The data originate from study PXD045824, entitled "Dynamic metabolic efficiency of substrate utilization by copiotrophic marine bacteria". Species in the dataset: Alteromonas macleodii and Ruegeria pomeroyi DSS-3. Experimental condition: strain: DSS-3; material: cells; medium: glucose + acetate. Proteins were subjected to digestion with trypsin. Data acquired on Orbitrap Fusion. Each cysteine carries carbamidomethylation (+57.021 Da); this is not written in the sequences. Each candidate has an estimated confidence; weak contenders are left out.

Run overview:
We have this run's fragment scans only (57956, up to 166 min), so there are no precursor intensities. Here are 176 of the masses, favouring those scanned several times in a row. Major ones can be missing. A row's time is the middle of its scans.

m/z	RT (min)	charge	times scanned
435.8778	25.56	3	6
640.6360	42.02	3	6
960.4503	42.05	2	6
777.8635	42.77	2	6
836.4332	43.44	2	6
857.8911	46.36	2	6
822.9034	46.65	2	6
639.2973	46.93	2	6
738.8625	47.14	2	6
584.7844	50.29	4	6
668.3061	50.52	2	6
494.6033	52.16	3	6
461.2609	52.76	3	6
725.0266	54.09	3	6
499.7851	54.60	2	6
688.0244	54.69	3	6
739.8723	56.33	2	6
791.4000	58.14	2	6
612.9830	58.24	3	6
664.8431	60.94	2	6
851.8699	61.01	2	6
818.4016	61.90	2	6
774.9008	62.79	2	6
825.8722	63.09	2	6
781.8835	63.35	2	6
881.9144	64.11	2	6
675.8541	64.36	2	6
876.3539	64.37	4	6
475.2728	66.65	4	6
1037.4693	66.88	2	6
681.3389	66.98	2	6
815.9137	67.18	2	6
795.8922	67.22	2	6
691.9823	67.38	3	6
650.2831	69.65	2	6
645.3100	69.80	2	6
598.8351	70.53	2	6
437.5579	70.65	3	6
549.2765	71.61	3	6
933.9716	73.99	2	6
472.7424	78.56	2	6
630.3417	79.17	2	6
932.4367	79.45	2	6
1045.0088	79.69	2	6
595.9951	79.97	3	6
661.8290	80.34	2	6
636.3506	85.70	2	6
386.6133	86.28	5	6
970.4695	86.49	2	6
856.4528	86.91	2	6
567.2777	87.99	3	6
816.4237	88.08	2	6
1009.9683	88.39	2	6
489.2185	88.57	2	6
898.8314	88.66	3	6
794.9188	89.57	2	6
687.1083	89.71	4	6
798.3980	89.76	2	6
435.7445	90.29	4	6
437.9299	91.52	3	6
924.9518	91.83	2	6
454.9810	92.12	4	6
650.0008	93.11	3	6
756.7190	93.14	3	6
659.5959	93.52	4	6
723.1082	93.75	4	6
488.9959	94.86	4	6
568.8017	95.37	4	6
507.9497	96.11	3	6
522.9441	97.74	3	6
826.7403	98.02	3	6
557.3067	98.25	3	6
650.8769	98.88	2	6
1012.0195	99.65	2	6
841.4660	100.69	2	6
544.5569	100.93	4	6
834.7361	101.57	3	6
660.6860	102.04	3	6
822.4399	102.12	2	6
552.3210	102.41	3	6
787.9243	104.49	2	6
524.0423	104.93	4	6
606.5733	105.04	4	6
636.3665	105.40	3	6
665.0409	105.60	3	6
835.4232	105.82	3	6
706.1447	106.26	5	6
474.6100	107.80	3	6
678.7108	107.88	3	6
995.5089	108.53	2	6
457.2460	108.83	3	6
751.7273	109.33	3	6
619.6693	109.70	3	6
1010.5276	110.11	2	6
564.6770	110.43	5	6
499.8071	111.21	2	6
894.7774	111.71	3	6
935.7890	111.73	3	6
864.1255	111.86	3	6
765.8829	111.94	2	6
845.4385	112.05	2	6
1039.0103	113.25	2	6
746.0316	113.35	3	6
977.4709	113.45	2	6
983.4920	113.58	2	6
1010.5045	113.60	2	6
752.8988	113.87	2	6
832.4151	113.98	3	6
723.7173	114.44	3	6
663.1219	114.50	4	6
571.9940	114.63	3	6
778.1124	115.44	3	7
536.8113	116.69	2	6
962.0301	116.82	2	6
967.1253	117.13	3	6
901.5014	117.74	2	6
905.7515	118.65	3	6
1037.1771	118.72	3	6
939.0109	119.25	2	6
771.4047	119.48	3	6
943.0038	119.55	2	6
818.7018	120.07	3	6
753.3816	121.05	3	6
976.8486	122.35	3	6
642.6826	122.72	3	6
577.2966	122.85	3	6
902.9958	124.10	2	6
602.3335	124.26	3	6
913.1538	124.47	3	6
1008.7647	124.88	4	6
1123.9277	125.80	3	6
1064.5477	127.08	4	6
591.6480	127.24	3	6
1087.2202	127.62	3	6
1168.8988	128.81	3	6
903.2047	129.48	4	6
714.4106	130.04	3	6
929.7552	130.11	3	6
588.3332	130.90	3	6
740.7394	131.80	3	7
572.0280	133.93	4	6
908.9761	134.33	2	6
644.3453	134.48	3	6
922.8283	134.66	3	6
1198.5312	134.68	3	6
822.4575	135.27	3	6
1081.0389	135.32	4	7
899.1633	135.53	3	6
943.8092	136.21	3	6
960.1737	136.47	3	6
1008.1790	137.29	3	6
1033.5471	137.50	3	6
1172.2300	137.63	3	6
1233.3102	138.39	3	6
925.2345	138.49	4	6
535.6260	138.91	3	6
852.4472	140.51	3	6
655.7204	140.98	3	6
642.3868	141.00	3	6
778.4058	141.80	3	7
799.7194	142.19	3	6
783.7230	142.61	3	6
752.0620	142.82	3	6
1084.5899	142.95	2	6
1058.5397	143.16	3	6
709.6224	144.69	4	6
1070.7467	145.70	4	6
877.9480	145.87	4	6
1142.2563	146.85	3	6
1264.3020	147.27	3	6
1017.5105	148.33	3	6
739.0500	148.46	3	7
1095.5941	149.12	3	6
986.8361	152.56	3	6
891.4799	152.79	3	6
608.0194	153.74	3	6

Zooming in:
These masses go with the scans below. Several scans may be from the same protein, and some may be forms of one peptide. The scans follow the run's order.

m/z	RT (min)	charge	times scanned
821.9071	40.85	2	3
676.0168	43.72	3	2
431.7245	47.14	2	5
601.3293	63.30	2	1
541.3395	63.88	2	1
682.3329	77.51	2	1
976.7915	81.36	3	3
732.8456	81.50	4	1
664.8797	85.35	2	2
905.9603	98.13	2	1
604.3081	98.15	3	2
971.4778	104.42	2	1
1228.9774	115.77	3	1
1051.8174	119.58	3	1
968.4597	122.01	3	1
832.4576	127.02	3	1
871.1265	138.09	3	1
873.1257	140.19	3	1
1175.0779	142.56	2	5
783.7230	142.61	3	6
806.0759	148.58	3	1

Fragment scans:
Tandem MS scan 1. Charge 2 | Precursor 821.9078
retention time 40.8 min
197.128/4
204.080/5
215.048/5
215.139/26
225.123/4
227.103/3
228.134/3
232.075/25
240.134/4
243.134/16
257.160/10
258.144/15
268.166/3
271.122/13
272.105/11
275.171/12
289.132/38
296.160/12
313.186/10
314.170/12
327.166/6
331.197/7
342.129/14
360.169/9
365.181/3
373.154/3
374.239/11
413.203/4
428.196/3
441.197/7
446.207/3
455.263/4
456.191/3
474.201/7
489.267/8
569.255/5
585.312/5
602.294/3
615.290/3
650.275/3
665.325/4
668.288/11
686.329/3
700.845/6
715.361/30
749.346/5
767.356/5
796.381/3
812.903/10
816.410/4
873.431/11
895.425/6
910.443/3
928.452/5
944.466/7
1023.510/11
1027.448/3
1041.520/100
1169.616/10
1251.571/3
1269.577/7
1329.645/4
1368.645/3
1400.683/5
Explained peaks: {"y(2)": 275.171, "y(3)": 374.239, "y(4)": 489.267, "y(6)": 715.361, "y(7)": 816.410, "y(8)": 873.431, "y(9)": 944.466, "y(10)": 1041.520, "y(11)": 1169.616, "y(11)++": 585.312, "y(12)": 1329.645, "y(12)++": 665.325, "y(13)": 1400.683, "y(13)++": 700.845, "b(2)": 243.134, "b(3)": 314.170, "b(4)": 474.201, "b(5)": 602.294, "b(9)": 928.452, "b(12)": 1269.577, "b(13)": 1368.645, "y(2)-H2O": 257.160, "y(2)-NH3": 258.144, "y(10)-H2O": 1023.510, "b(2)-H2O": 225.123, "b(3)-H2O": 296.160, "b(4)-H2O": 456.191, "b(9)-H2O": 910.443, "b(12)-H2O": 1251.571, "a(2)": 215.139, "a(4)": 446.207, "precursor-H2O++": 812.903, "int. AC-CO": 204.080, "int. PE": 227.103, "int. VQ": 228.134, "int. AC": 232.075, "int. CK": 289.132, "int. PAGT": 327.166, "int. PED": 342.129, "int. ACK": 360.169, "int. PEDV": 441.197, "int. PEDVQ": 569.255}
Best match: EIACKPAGTPEDVQK
Reliability: firm, 99%

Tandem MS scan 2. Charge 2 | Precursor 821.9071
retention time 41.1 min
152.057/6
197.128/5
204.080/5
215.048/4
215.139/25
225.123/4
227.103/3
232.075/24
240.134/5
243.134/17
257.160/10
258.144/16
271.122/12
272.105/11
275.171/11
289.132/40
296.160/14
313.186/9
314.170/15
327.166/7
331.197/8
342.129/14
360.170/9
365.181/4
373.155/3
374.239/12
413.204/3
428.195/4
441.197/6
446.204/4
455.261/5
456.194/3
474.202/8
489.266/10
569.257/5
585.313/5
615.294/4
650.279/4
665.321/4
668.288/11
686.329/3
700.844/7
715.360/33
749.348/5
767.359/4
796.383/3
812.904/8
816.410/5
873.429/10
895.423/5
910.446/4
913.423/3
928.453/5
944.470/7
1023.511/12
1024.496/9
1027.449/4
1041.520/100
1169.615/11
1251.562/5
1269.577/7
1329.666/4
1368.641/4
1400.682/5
Same precursor as scan 1 and at about the same time. Shared peaks include scan 1's y(8), y(9), y(10), y(11), y(11)++, y(12)++, y(13) and y(13)++.
Explained peaks: {"y(2)": 275.171, "y(3)": 374.239, "y(4)": 489.266, "y(6)": 715.360, "y(7)": 816.410, "y(8)": 873.429, "y(9)": 944.470, "y(10)": 1041.520, "y(11)": 1169.615, "y(11)++": 585.313, "y(12)++": 665.321, "y(13)": 1400.682, "y(13)++": 700.844, "b(2)": 243.134, "b(3)": 314.170, "b(4)": 474.202, "b(9)": 928.453, "b(12)": 1269.577, "b(13)": 1368.641, "y(2)-H2O": 257.160, "y(2)-NH3": 258.144, "y(10)-H2O": 1023.511, "y(10)-NH3": 1024.496, "b(2)-H2O": 225.123, "b(3)-H2O": 296.160, "b(4)-H2O": 456.194, "b(9)-H2O": 910.446, "b(12)-H2O": 1251.562, "a(2)": 215.139, "a(4)": 446.204, "precursor-H2O++": 812.904, "int. AC-CO": 204.080, "int. PE": 227.103, "int. AC": 232.075, "int. CK": 289.132, "int. PAGT": 327.166, "int. PED": 342.129, "int. ACK": 360.170, "int. PEDV": 441.197, "int. PEDVQ": 569.257}
Best match: EIACKPAGTPEDVQK
Reliability: firm, 99%

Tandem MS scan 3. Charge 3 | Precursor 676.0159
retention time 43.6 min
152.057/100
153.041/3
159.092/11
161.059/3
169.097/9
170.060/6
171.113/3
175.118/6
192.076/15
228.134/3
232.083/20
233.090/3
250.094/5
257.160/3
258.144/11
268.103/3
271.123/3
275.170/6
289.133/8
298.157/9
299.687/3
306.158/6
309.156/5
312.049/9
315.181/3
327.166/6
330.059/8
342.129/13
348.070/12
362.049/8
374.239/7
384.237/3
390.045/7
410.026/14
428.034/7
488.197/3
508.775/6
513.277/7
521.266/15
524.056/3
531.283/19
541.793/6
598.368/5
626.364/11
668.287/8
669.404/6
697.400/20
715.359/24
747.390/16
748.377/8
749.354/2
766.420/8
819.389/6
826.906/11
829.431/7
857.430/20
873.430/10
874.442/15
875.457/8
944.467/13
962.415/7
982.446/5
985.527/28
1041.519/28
Compared with scan 1, this peptide measures about 383.22 Da heavier. The peaks in common include scan 1's y(2), y(3), y(6), y(8), y(9) and y(10). Moved by the same mass: scan 1's b(2) to 626.364 (b(5) here), b(3) to 697.400 (b(6) here), b(4) to 857.430 (b(7) here), b(5) to 985.527 (b(8) here).
Explained peaks: {"y(2)": 275.170, "y(3)": 374.239, "y(6)": 715.359, "y(8)": 873.430, "y(9)": 944.467, "y(10)": 1041.519, "y(10)++": 521.266, "b(2)": 228.134, "b(3)": 384.237, "b(4)": 513.277, "b(5)": 626.364, "b(6)": 697.400, "b(7)": 857.430, "b(8)": 985.527, "b(9)++": 541.793, "b(15)++": 826.906, "y(2)-H2O": 257.160, "y(2)-NH3": 258.144, "y(14)-H2O++": 748.377, "a(5)": 598.368, "a(6)": 669.404, "a(7)": 829.431, "int. PAGT": 327.166, "int. PED": 342.129}
Best match: INREIACKPAGTPEDVQK
Reliability: firm, 99%

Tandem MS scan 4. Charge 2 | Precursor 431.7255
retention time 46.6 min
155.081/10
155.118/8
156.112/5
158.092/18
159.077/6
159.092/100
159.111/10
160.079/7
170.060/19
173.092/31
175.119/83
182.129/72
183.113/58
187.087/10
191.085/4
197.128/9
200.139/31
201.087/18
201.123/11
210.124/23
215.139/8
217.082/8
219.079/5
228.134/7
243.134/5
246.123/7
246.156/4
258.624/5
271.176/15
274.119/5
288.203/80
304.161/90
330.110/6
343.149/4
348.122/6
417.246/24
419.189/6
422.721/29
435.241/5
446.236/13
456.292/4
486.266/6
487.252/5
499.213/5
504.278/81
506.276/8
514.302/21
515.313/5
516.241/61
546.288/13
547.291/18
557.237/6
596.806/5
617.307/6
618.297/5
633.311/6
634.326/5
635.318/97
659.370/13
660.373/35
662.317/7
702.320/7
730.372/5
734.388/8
Explained peaks: {"y(1)": 175.119, "y(2)": 288.203, "y(3)": 417.246, "y(4)": 504.278, "y(5)": 635.318, "y(6)": 734.388, "b(2)": 228.134, "y(1)-NH3": 158.092, "y(2)-NH3": 271.176, "y(4)-H2O": 486.266, "y(4)-NH3": 487.252, "y(5)-H2O": 617.307, "y(5)-NH3": 618.297, "b(2)-H2O": 210.124, "b(5)-H2O": 557.237, "a(2)": 200.139, "precursor-H2O++": 422.721, "int. MS-CO": 191.085, "int. EL-CO": 215.139, "int. SE": 217.082, "int. MS": 219.079, "int. EL": 243.134, "int. MSE-H2O": 330.110, "int. MSE": 348.122}
Best match: QVMSELR
Reliability: firm, 99%

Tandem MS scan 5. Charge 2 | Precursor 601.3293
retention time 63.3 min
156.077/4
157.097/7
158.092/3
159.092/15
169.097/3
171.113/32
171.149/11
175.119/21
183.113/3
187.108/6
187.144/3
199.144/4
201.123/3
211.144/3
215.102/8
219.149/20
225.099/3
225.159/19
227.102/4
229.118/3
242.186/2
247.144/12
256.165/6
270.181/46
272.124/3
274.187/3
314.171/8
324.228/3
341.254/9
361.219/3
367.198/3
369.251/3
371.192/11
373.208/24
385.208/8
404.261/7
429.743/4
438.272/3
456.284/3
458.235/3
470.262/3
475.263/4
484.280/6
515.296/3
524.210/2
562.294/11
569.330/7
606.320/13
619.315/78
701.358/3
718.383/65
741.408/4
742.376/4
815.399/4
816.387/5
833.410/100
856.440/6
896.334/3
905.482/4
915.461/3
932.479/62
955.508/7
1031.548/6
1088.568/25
Explained peaks: {"y(1)": 175.119, "y(2)": 274.187, "y(3)": 361.219, "y(4)": 475.263, "y(5)": 562.294, "y(6)": 619.315, "y(7)": 718.383, "y(8)": 833.410, "y(9)": 932.479, "y(10)": 1031.548, "y(11)": 1088.568, "b(2)": 171.113, "b(3)": 270.181, "b(4)": 369.251, "b(5)": 484.280, "y(1)-NH3": 158.092, "y(4)-NH3": 458.235, "y(7)-NH3": 701.358, "y(8)-H2O": 815.399, "y(8)-NH3": 816.387, "y(9)-NH3": 915.461, "a(3)": 242.186, "a(4)": 341.254, "a(5)": 456.284, "int. GV": 157.097, "int. SV-H2O": 169.097, "int. VV-CO": 171.149, "int. SV": 187.108, "int. VV": 199.144, "int. VD": 215.102, "int. GVV": 256.165, "int. DVG": 272.124, "int. VVD": 314.171, "int. GVVD": 371.192}
Best match: IGVVDVGSNSVR
Reliability: firm, 99%

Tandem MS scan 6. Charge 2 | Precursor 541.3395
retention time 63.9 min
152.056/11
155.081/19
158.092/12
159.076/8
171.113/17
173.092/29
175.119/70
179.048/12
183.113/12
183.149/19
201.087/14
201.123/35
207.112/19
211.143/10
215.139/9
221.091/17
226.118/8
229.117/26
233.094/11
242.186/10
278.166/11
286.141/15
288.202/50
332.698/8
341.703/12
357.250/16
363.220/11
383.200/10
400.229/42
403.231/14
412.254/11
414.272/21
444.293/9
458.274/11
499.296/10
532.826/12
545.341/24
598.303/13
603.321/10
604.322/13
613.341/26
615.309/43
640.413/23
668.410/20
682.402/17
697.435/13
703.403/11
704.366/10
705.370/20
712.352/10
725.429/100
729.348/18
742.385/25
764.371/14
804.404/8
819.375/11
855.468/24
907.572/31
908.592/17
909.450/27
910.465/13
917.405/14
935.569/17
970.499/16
Explained peaks: {"y(3)": 357.250, "y(4)": 414.272, "b(4)": 458.274, "b(5)++": 278.166, "b(6)": 668.410, "b(7)": 725.429, "b(7)++": 363.220, "b(9)": 935.569, "y(2)-H2O": 242.186, "b(8)-NH3++": 403.231, "a(6)": 640.413, "a(7)": 697.435, "a(9)": 907.572, "precursor-NH3++": 532.826}
Best match: RLTSPLGPLK
Reliability: firm, 99%
Likely co-fragmented peptide: DLGLHTVAVR (2+, m/z 540.81): y(1) 175.119, b(2) 229.117, b(3) 286.141, y(4) 444.293, y(5) 545.341, y(6) 682.402

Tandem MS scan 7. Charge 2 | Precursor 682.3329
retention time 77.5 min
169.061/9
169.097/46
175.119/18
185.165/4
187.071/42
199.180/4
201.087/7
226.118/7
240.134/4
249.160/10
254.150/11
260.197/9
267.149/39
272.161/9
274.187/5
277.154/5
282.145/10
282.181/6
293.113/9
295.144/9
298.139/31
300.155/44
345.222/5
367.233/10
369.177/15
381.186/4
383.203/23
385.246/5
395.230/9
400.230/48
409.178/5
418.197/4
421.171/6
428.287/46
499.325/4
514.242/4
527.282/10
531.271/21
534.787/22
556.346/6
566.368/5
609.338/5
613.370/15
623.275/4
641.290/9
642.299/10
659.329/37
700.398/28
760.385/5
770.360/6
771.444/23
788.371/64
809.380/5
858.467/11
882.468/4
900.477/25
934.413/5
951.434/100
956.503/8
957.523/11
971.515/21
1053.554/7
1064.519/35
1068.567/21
Explained peaks: {"y(1)": 175.119, "y(3)": 400.230, "y(4)": 531.271, "y(5)": 659.329, "y(6)": 788.371, "y(7)": 951.434, "y(8)": 1064.519, "b(2)": 187.071, "b(3)": 300.155, "y(3)-NH3": 383.203, "y(4)-NH3": 514.242, "y(5)-NH3": 642.299, "y(6)-H2O": 770.360, "y(7)-NH3": 934.413, "b(2)-H2O": 169.061, "b(3)-H2O": 282.145, "b(4)-H2O": 395.230, "a(3)": 272.161, "int. PQ": 226.118, "int. LY-CO": 249.160, "int. LY": 277.154, "int. YE": 293.113, "int. YEQ": 421.171}
Best match: EGLLYEQMPQR
Reliability: good, 90%
Likely co-fragmented peptide: FFPAEASGGAPALK (2+, m/z 681.86): y(2) 260.197, b(2) 295.144, y(4) 428.287, y(5) 499.325, y(6) 556.346, y(7) 613.370, y(8) 700.398, y(10) 900.477, y(11) 971.515, y(12) 1068.567

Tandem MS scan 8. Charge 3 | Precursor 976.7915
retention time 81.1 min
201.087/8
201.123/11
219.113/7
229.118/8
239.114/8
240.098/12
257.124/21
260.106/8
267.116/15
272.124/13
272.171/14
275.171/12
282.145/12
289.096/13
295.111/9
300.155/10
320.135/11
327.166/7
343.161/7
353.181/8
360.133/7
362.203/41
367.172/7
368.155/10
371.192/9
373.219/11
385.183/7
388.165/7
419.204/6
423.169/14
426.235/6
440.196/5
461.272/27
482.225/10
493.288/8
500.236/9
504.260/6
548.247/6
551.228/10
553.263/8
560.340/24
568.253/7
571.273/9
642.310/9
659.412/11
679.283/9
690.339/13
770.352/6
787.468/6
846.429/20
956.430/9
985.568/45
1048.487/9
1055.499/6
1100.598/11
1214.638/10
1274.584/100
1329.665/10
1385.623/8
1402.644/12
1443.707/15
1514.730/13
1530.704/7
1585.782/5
Explained peaks: {"y(3)": 275.171, "y(4)": 362.203, "y(5)": 461.272, "y(6)": 560.340, "y(7)": 659.412, "y(8)": 787.468, "y(10)": 985.568, "y(10)++": 493.288, "y(11)": 1100.598, "y(12)": 1214.638, "y(13)": 1329.665, "y(14)": 1443.707, "y(16)": 1585.782, "b(2)": 229.118, "b(3)": 300.155, "b(4)": 371.192, "b(5)": 500.236, "b(6)": 571.273, "b(7)": 642.310, "b(10)": 956.430, "b(11)": 1055.499, "b(3)-H2O": 282.145, "b(4)-H2O": 353.181, "b(5)-H2O": 482.225, "b(6)-H2O": 553.263, "a(2)": 201.123, "int. AE": 201.087, "int. AQG": 257.124, "int. VC": 260.106, "int. AAE": 272.124, "int. CQ": 289.096, "int. PTQ": 327.166, "int. AAEA": 343.161, "int. CQA": 360.133, "int. QAAN": 385.183, "int. VCQ": 388.165, "int. PTQV": 426.235}
Best match: EVAAEAAQGEVCQAANDNDPTQVVVSGAK
Reliability: firm, 99%
Likely co-fragmented peptide: YMQQQPESDGVWMTPR (2+, m/z 976.94): y(2) 272.171, b(2) 295.111, y(3) 373.219, b(3) 423.169, y(4) 504.260, b(4) 551.228, b(5) 679.283, y(5) 690.339, y(7) 846.429, y(9) 1048.487, y(11) 1274.584, y(12) 1402.644, y(13) 1530.704

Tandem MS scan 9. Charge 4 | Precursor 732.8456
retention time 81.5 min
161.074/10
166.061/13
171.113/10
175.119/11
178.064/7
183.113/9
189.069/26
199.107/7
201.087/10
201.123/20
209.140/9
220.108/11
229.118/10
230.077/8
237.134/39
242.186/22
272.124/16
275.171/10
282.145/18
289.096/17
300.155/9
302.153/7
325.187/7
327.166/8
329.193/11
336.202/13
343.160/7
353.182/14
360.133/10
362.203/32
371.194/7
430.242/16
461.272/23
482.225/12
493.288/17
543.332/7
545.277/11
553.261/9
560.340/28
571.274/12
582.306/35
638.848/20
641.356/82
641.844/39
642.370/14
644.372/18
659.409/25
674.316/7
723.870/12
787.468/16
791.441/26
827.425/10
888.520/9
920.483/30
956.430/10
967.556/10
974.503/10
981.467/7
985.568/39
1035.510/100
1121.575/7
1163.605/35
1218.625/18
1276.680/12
Same neutral mass as scan 8, at another charge and at about the same time. Shared peaks include scan 8's y(3), y(4), y(5), y(6), y(7), y(8), y(10) and y(10)++.
Explained peaks: {"y(3)": 275.171, "y(4)": 362.203, "y(5)": 461.272, "y(6)": 560.340, "y(7)": 659.409, "y(8)": 787.468, "y(9)": 888.520, "y(10)": 985.568, "y(10)++": 493.288, "b(2)": 229.118, "b(3)": 300.155, "b(4)": 371.194, "b(6)": 571.274, "b(10)": 956.430, "y(10)-H2O": 967.556, "b(3)-H2O": 282.145, "b(4)-H2O": 353.182, "b(5)-H2O": 482.225, "b(6)-H2O": 553.261, "a(2)": 201.123, "int. AAE": 272.124, "int. PTQ": 327.166, "int. AAEA": 343.160, "int. CQA": 360.133}
Best match: EVAAEAAQGEVCQAANDNDPTQVVVSGAK
Reliability: good, 90%
Likely co-fragmented peptide: GMLKDEFTITGPR (2+, m/z 732.88): y(1) 175.119, b(2) 189.069, b(3) 302.153, y(3) 329.193, y(4) 430.242, b(5) 545.277, y(6) 644.372, b(6) 674.316, y(7) 791.441, y(8) 920.483, y(9) 1035.510, y(10) 1163.605

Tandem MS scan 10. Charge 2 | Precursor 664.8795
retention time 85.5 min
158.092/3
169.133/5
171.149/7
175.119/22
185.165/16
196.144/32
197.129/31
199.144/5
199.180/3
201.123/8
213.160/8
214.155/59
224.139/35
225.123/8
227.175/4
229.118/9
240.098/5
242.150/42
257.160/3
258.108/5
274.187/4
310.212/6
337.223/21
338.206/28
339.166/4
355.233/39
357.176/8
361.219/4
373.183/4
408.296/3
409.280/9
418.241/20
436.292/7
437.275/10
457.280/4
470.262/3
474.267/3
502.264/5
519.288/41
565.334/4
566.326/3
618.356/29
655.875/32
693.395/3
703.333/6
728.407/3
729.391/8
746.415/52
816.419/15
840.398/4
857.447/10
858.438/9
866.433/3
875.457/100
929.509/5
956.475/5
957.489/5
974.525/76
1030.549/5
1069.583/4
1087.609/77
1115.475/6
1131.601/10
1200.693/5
Explained peaks: {"y(1)": 175.119, "y(2)": 274.187, "y(3)": 361.219, "y(4)": 418.241, "y(5)": 519.288, "y(6)": 618.356, "y(7)": 746.415, "y(8)": 875.457, "y(9)": 974.525, "y(10)": 1087.609, "y(11)": 1200.693, "b(2)": 242.150, "b(3)": 355.233, "y(1)-NH3": 158.092, "y(2)-NH3": 257.160, "y(5)-NH3": 502.264, "y(7)-H2O": 728.407, "y(7)-NH3": 729.391, "y(8)-H2O": 857.447, "y(8)-NH3": 858.438, "b(2)-H2O": 224.139, "b(2)-NH3": 225.123, "b(3)-H2O": 337.223, "b(3)-NH3": 338.206, "b(4)-H2O": 436.292, "b(4)-NH3": 437.275, "b(5)-H2O": 565.334, "b(6)-H2O": 693.395, "a(2)": 214.155, "precursor-H2O++": 655.875, "int. LV-CO": 185.165, "int. LL-CO": 199.180, "int. VT": 201.123, "int. LV": 213.160, "int. LL": 227.175, "int. VE": 229.118, "int. EQ-H2O": 240.098, "int. EQ": 258.108, "int. VEQ-H2O": 339.166, "int. VEQ": 357.176, "int. LVEQ": 470.262}
Best match: QLLVEQVTGSVR
Reliability: firm, 99%
Likely co-fragmented peptide: VVTTILNDDALR (2+, m/z 665.37): b(2) 199.144, y(4) 474.267, y(6) 703.333, y(7) 816.419, y(8) 929.509, y(9) 1030.549, y(10) 1131.601

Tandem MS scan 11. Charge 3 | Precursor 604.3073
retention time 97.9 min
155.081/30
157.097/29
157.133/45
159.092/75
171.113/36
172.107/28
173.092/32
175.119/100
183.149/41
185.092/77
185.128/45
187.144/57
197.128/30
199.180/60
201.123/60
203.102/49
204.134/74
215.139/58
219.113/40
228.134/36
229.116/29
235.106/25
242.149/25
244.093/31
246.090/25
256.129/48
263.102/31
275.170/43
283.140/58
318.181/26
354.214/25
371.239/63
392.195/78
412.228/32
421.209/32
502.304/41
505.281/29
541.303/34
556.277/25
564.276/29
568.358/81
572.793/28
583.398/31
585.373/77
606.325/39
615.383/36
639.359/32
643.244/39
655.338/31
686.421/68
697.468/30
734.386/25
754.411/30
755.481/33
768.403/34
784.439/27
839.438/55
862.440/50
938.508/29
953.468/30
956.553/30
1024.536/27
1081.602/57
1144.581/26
Explained peaks: {"y(2)": 204.134, "y(4)": 392.195, "y(5)": 505.281, "y(6)": 606.325, "y(7)": 734.386, "y(9)": 862.440, "y(12)": 1144.581, "y(12)++": 572.793, "b(2)": 203.102, "b(4)": 421.209, "y(12)-NH3++": 564.276, "b(2)-H2O": 185.092, "b(3)-H2O": 256.129, "int. GMG": 246.090, "int. PGQ": 283.140, "int. AFV": 318.181}
Best match: TTAFVFPGQGAQTIGMGK
Reliability: firm, 99%
Likely co-fragmented peptide: AAVQEGVVVGGGVALVQAGK (3+, m/z 603.68): b(3) 242.149, y(3) 275.170, y(6) 615.383, b(7) 655.338, y(7) 686.421, b(8) 754.411, y(11) 956.553, b(12) 1024.536

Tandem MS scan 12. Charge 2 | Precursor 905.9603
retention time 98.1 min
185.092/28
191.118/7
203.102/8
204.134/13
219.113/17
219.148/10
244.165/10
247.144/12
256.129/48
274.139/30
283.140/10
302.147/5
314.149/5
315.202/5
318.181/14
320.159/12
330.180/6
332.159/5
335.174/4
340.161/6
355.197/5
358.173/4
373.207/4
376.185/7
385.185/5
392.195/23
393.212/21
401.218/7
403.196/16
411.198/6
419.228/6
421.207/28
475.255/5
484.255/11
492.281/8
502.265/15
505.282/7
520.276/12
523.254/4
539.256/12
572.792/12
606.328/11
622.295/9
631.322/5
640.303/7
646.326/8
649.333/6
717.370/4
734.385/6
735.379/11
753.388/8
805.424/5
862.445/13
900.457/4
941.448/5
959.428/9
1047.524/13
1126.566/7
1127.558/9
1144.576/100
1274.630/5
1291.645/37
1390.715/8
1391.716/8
The same neutral mass as scan 11, in a different charge state and at about the same time. Recurring here: that scan's y(2), y(4), y(5), y(6), y(7), y(9), y(12) and y(12)++.
Explained peaks: {"y(2)": 204.134, "y(3)": 335.174, "y(4)": 392.195, "y(5)": 505.282, "y(6)": 606.328, "y(7)": 734.385, "y(8)": 805.424, "y(9)": 862.445, "y(11)": 1047.524, "y(12)": 1144.576, "y(12)++": 572.792, "y(13)": 1291.645, "y(13)++": 646.326, "y(14)": 1390.715, "b(2)": 203.102, "b(3)": 274.139, "b(4)": 421.207, "b(5)": 520.276, "y(12)-H2O": 1126.566, "y(12)-NH3": 1127.558, "y(13)-NH3": 1274.630, "b(2)-H2O": 185.092, "b(3)-H2O": 256.129, "b(4)-H2O": 403.196, "b(5)-H2O": 502.265, "b(6)-H2O": 649.333, "a(4)": 393.212, "a(5)": 492.281, "int. AF-CO": 191.118, "int. AF": 219.113, "int. FV-CO": 219.148, "int. FV": 247.144, "int. PGQ": 283.140, "int. FPG": 302.147, "int. AFV": 318.181, "int. TAF": 320.159, "int. PGQG": 340.161, "int. GAQT": 358.173, "int. QGAQ": 385.185, "int. VFPG": 401.218, "int. PGQGA": 411.198, "int. TAFV": 419.228, "int. PGQGAQ": 539.256, "y(14) 13C": 1391.716}
Best match: TTAFVFPGQGAQTIGMGK
Reliability: firm, 99%

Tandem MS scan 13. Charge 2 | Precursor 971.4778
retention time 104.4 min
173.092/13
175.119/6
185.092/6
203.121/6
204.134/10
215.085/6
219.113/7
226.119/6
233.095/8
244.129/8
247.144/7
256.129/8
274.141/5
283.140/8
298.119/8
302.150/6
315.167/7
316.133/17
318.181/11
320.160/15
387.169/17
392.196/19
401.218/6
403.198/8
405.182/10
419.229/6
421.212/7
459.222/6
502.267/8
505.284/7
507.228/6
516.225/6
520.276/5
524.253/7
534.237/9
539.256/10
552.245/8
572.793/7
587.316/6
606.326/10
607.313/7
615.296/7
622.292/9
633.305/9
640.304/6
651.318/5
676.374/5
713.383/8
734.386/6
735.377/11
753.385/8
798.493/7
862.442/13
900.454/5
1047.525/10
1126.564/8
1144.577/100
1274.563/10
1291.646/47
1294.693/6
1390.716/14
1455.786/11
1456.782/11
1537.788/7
Relative to scan 12, this peptide measures about 131.04 Da heavier. Shared peaks include scan 12's y(6), y(7), y(9), y(11), y(12), y(12)++, y(13) and y(14). Moved by the same mass: that scan's b(3) to 405.182 (b(4) here), b(4) to 552.245 (b(5) here), b(5) to 651.318 (b(6) here).
Explained peaks: {"y(2)": 204.134, "y(4)": 392.196, "y(5)": 505.284, "y(6)": 606.326, "y(7)": 734.386, "y(9)": 862.442, "y(11)": 1047.525, "y(12)": 1144.577, "y(12)++": 572.793, "y(13)": 1291.646, "y(14)": 1390.716, "y(15)": 1537.788, "b(2)": 233.095, "b(4)": 405.182, "b(5)": 552.245, "b(6)": 651.318, "y(12)-H2O": 1126.564, "b(2)-H2O": 215.085, "b(3)-H2O": 316.133, "b(4)-H2O": 387.169, "b(5)-H2O": 534.237, "b(6)-H2O": 633.305, "a(5)": 524.253, "int. TA": 173.092, "int. AF": 219.113, "int. FV": 247.144, "int. TTA-H2O": 256.129, "int. TTA": 274.141, "int. PGQ": 283.140, "int. FPG": 302.150, "int. AFV": 318.181, "int. TAF": 320.160, "int. VFPG": 401.218, "int. TIGM": 403.198, "int. TAFV": 419.229, "int. PGQGAQ": 539.256}
Best match: MTTAFVFPGQGAQTIGMGK
Reliability: firm, 99%

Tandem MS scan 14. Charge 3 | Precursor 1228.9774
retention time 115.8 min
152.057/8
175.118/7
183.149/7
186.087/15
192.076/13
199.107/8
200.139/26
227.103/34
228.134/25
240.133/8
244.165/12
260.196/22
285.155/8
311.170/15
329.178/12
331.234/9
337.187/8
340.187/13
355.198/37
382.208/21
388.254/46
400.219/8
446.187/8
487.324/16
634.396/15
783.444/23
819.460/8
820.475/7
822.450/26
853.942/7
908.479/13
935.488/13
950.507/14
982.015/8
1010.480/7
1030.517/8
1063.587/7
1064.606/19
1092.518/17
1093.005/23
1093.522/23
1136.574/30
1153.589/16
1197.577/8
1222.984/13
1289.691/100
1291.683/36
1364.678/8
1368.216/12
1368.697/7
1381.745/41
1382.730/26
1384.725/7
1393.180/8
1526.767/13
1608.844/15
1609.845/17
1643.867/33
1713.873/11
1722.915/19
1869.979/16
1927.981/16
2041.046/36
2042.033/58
Explained peaks: none made
Best match: no confident match

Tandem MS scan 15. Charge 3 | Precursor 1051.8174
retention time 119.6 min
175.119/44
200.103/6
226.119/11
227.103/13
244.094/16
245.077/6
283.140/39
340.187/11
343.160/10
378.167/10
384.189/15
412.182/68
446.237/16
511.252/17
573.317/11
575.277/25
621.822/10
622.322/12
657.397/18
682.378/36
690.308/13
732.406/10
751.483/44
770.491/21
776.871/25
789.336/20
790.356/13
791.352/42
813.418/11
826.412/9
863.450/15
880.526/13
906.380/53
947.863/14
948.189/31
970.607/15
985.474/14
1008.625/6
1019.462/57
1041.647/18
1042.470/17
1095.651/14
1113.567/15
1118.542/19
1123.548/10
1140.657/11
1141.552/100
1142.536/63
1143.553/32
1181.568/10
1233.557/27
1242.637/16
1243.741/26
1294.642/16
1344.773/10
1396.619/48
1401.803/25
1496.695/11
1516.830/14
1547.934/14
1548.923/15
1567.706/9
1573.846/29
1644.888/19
Explained peaks: none made
Best match: unassigned

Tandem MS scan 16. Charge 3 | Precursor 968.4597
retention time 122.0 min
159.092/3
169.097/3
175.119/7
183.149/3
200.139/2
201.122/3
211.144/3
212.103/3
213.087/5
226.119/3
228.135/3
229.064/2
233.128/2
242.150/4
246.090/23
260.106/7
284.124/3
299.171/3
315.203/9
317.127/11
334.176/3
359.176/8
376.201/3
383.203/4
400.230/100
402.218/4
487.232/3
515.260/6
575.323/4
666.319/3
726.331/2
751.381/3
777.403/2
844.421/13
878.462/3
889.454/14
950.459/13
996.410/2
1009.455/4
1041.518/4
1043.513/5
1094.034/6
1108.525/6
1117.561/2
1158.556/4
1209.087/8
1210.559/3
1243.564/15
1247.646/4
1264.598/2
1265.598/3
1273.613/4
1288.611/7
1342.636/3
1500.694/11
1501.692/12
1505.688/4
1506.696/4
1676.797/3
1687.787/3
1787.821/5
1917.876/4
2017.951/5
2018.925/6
Explained peaks: {"y(1)": 175.119, "y(4)": 400.230, "y(5)": 515.260, "y(14)++": 751.381, "y(15)++": 844.421, "y(17)++": 950.459, "y(19)++": 1043.513, "y(20)++": 1094.034, "y(21)++": 1158.556, "y(22)++": 1209.087, "b(2)": 246.090, "b(3)": 359.176, "b(4)": 487.232, "y(4)-NH3": 383.203, "y(23)-NH3++": 1264.598, "b(2)-NH3": 229.064, "b(22)-H2O++": 1243.564, "int. PL-CO": 183.149, "int. NL-CO": 200.139, "int. PL": 211.144, "int. PD": 213.087, "int. PGA": 226.119, "int. NL": 228.135, "int. LQ": 242.150, "imm(W)": 159.092}
Best match: MNLQTETSVPDWGPFGRPLFDDPGAR
Reliability: good, 90%
Likely co-fragmented peptide: ASQEHLVEDVIGDTAIYPDAETMDNLYTTTPYPAK (4+, m/z 967.96): y(3) 315.203, y(5) 575.323, b(6) 666.319, y(8) 878.462, b(9) 1009.455, y(9) 1041.518, b(10) 1108.525

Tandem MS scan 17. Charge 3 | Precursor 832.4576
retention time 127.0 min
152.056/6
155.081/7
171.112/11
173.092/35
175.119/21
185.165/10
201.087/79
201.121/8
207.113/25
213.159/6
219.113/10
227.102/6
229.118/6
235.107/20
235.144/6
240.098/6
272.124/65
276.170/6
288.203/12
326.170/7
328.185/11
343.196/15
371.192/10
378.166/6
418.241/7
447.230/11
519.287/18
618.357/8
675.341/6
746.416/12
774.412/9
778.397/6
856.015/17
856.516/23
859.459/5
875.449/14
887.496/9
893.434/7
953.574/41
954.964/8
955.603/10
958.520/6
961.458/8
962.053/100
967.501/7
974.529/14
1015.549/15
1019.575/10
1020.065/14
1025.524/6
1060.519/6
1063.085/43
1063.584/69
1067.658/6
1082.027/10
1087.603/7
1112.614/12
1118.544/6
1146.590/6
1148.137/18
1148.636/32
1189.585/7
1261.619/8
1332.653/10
Relative to scan 10, this peptide measures about 1166.61 Da heavier. The peaks in common include that scan's y(1), y(4), y(5), y(6), y(7), y(9) and y(10).
Explained peaks: {"y(1)": 175.119, "y(4)": 418.241, "y(5)": 519.287, "y(6)": 618.357, "y(7)": 746.416, "y(9)": 974.529, "y(10)": 1087.603, "y(15)++": 856.015, "y(17)++": 962.053, "y(18)++": 1019.575, "y(19)++": 1063.085, "y(20)++": 1112.614, "y(21)++": 1148.137, "b(2)": 201.087, "b(3)": 272.124, "b(4)": 371.192, "a(2)": 173.092, "a(4)": 343.196, "int. AV": 171.112, "int. LV-CO": 185.165, "int. VT": 201.121, "int. LV": 213.159, "int. DL": 229.118, "int. PDL": 326.170, "y(15)++ 13C": 856.516, "y(19)++ 13C": 1063.584, "y(21)++ 13C": 1148.636}
Best match: AEAVSDPDLIRQLLVEQVTGSVR
Reliability: firm, 99%

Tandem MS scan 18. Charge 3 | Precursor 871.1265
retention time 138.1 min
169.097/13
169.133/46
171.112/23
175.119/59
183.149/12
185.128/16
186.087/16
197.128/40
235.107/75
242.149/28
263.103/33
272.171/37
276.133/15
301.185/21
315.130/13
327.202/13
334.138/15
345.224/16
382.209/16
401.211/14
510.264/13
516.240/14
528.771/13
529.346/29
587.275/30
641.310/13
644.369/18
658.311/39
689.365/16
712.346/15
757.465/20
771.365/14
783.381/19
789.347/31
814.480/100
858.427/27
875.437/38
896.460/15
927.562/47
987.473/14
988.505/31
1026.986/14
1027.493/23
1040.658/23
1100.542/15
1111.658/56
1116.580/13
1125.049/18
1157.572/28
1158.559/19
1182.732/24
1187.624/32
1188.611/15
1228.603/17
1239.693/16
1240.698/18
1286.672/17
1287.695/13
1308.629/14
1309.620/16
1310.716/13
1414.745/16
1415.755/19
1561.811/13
Explained peaks: {"y(1)": 175.119, "y(3)": 345.224, "y(5)": 529.346, "y(6)": 644.369, "y(7)": 757.465, "y(8)": 814.480, "y(9)": 927.562, "y(10)": 1040.658, "y(12)": 1182.732, "b(2)": 186.087, "b(8)": 789.347, "int. AAV": 242.149, "int. PVGQ": 382.209, "int. PVGQGA": 510.264}
Best match: GQAM[Oxidation]QSAVPVGQGAMAAILGLDLAAVR
Reliability: good, 85%
Close rivals: GQAMQSAVPVGQGAM[Oxidation]AAILGLDLAAVR, speculative, 5%
Likely co-fragmented peptide: ADQINTLEELSAVAGLESLAADEPR (3+, m/z 871.44): y(2) 272.171, b(3) 315.130, y(3) 401.211, y(4) 516.240, y(5) 587.275, y(6) 658.311, y(8) 858.427, y(9) 987.473, y(11) 1157.572

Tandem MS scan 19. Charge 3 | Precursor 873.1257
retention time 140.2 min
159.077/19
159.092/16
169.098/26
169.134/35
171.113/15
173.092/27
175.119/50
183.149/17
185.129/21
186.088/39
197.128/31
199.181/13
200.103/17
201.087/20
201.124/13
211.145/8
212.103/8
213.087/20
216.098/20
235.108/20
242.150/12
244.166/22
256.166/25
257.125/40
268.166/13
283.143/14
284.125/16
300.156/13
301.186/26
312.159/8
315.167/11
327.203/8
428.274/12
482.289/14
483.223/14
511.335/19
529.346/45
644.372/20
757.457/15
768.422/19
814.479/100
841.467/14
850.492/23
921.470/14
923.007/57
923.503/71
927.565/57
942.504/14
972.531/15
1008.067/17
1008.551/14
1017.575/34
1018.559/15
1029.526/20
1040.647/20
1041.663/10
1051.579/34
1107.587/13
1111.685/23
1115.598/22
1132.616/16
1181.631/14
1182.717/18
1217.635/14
Explained peaks: none made
Best match: unidentified

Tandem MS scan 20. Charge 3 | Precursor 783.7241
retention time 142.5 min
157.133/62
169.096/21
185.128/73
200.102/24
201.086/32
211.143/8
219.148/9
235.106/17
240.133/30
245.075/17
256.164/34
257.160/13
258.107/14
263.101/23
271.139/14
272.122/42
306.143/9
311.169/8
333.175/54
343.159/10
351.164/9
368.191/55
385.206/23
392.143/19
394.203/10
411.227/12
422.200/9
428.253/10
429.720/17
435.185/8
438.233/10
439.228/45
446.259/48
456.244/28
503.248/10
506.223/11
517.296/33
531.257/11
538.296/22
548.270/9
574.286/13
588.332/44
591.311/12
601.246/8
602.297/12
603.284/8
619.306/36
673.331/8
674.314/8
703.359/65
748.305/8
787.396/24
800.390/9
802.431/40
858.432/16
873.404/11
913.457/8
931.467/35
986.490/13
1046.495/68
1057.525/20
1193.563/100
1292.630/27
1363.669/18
Explained peaks: {"y(3)": 333.175, "y(4)": 446.259, "y(5)": 517.296, "y(6)": 588.332, "y(7)": 703.359, "y(8)": 802.431, "y(9)": 931.467, "y(10)": 1046.495, "y(11)": 1193.563, "y(12)": 1292.630, "y(13)": 1363.669, "b(2)": 185.128, "b(3)": 256.164, "b(4)": 385.206, "b(5)": 456.244, "b(6)": 619.306, "b(8)": 787.396, "b(9)": 858.432, "b(10)": 986.490, "b(11)": 1057.525, "y(4)-H2O": 428.253, "y(9)-H2O": 913.457, "y(13)-H2O++": 673.331, "b(5)-H2O": 438.233, "a(2)": 157.133, "a(6)": 591.311, "int. PA": 169.096, "int. AQ": 200.102, "int. AE": 201.086, "int. AY": 235.106, "int. PAA": 240.133, "int. DE": 245.075, "int. DAA": 258.107, "int. FD": 263.101, "int. AAQ": 271.139, "int. AEA": 272.122, "int. PAAQ": 368.191, "int. FDE": 392.143, "int. AEAY": 435.185, "int. PAAQA": 439.228, "int. PAAQAV": 538.296}
Best match: ALAEAYPAAQAVFDEVDAALGEK
Reliability: firm, 99%

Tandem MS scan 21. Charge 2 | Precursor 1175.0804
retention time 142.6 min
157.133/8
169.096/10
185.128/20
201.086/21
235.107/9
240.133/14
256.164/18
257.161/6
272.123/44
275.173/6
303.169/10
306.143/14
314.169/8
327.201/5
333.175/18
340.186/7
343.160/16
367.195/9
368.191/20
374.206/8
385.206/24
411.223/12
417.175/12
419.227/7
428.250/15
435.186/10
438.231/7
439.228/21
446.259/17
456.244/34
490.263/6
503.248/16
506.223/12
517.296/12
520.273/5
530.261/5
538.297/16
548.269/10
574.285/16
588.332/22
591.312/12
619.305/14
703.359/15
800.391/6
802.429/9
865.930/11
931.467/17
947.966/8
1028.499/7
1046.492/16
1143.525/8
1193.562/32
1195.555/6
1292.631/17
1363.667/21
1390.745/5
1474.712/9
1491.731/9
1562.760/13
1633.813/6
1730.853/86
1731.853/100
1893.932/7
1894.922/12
The same neutral mass as scan 20, in a different charge state and at about the same time. Recurring here: scan 20's y(6), y(7), y(8), y(9), y(10), y(11), y(12) and y(13).
Explained peaks: {"y(3)": 333.175, "y(4)": 446.259, "y(5)": 517.296, "y(6)": 588.332, "y(7)": 703.359, "y(8)": 802.429, "y(9)": 931.467, "y(10)": 1046.492, "y(11)": 1193.562, "y(12)": 1292.631, "y(13)": 1363.667, "y(14)": 1491.731, "y(15)": 1562.760, "y(16)": 1633.813, "y(17)": 1730.853, "y(17)++": 865.930, "b(2)": 185.128, "b(3)": 256.164, "b(4)": 385.206, "b(5)": 456.244, "b(6)": 619.305, "y(4)-H2O": 428.250, "y(14)-NH3": 1474.712, "b(4)-H2O": 367.195, "b(5)-H2O": 438.231, "a(2)": 157.133, "a(6)": 591.312, "int. PA": 169.096, "int. AE": 201.086, "int. AY": 235.107, "int. PAA": 240.133, "int. AEA": 272.123, "int. LAE": 314.169, "int. PAAQ": 368.191, "int. AEAY": 435.186, "int. PAAQA": 439.228, "int. PAAQAV": 538.297, "y(17) 13C": 1731.853}
Best match: ALAEAYPAAQAVFDEVDAALGEK
Reliability: firm, 99%

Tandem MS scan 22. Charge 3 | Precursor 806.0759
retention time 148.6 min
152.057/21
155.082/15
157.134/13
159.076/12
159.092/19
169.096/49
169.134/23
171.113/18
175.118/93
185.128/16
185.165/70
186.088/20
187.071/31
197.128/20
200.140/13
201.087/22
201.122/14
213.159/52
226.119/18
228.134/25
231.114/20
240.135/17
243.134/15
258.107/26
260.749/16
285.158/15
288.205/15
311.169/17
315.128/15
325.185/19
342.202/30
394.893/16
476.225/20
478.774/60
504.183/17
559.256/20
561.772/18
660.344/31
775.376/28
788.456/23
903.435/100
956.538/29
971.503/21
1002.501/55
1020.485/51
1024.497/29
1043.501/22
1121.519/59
Explained peaks: none made
Best match: no reliable match

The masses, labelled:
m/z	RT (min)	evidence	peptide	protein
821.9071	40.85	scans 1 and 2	EIACKPAGTPEDVQK	fabD
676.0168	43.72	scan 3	INREIACKPAGTPEDVQK	fabD
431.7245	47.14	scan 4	QVMSELR	Phosphatase, Ppx/GppA family (Q5LUD7)
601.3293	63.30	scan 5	IGVVDVGSNSVR	Phosphatase, Ppx/GppA family (Q5LUD7)
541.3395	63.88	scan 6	RLTSPLGPLK	Phosphatase, Ppx/GppA family (Q5LUD7)
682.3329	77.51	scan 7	EGLLYEQMPQR	Phosphatase, Ppx/GppA family (Q5LUD7)
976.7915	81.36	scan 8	EVAAEAAQGEVCQAANDNDPTQVVVSGAK	fabD
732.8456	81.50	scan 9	EVAAEAAQGEVCQAANDNDPTQVVVSGAK	fabD
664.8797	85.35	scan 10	QLLVEQVTGSVR	fabD
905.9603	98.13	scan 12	TTAFVFPGQGAQTIGMGK	fabD
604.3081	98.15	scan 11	TTAFVFPGQGAQTIGMGK	fabD
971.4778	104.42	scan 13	MTTAFVFPGQGAQTIGMGK	fabD
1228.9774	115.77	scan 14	unknown	-
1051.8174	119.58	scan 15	unknown	-
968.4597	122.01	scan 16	MNLQTETSVPDWGPFGRPLFDDPGAR	Phosphatase, Ppx/GppA family (Q5LUD7)
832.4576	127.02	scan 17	AEAVSDPDLIRQLLVEQVTGSVR	fabD
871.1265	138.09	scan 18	GQAM[Oxidation]QSAVPVGQGAMAAILGLDLAAVR (site uncertain)	fabD
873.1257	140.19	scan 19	unknown	-
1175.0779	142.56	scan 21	ALAEAYPAAQAVFDEVDAALGEK	fabD
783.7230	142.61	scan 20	ALAEAYPAAQAVFDEVDAALGEK	fabD
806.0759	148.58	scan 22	unknown	-

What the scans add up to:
- Scans 1, 2, 3, 8, 9, 10, 11, 12, 13, 17, 18, 20 and 21: 9 peptides of Malonyl CoA-acyl carrier protein transacylase (fabD, Q5LR55). These scans cover residues 1-42, 119-174, 235-257 and 289-306 of its 312 residues.
- Scans 4, 5, 6, 7 and 16: 5 peptides of Phosphatase, Ppx/GppA family (SPO1117, Q5LUD7). These scans cover residues 1-26, 31-42, 179-188, 205-211 and 313-323 of its 514 residues.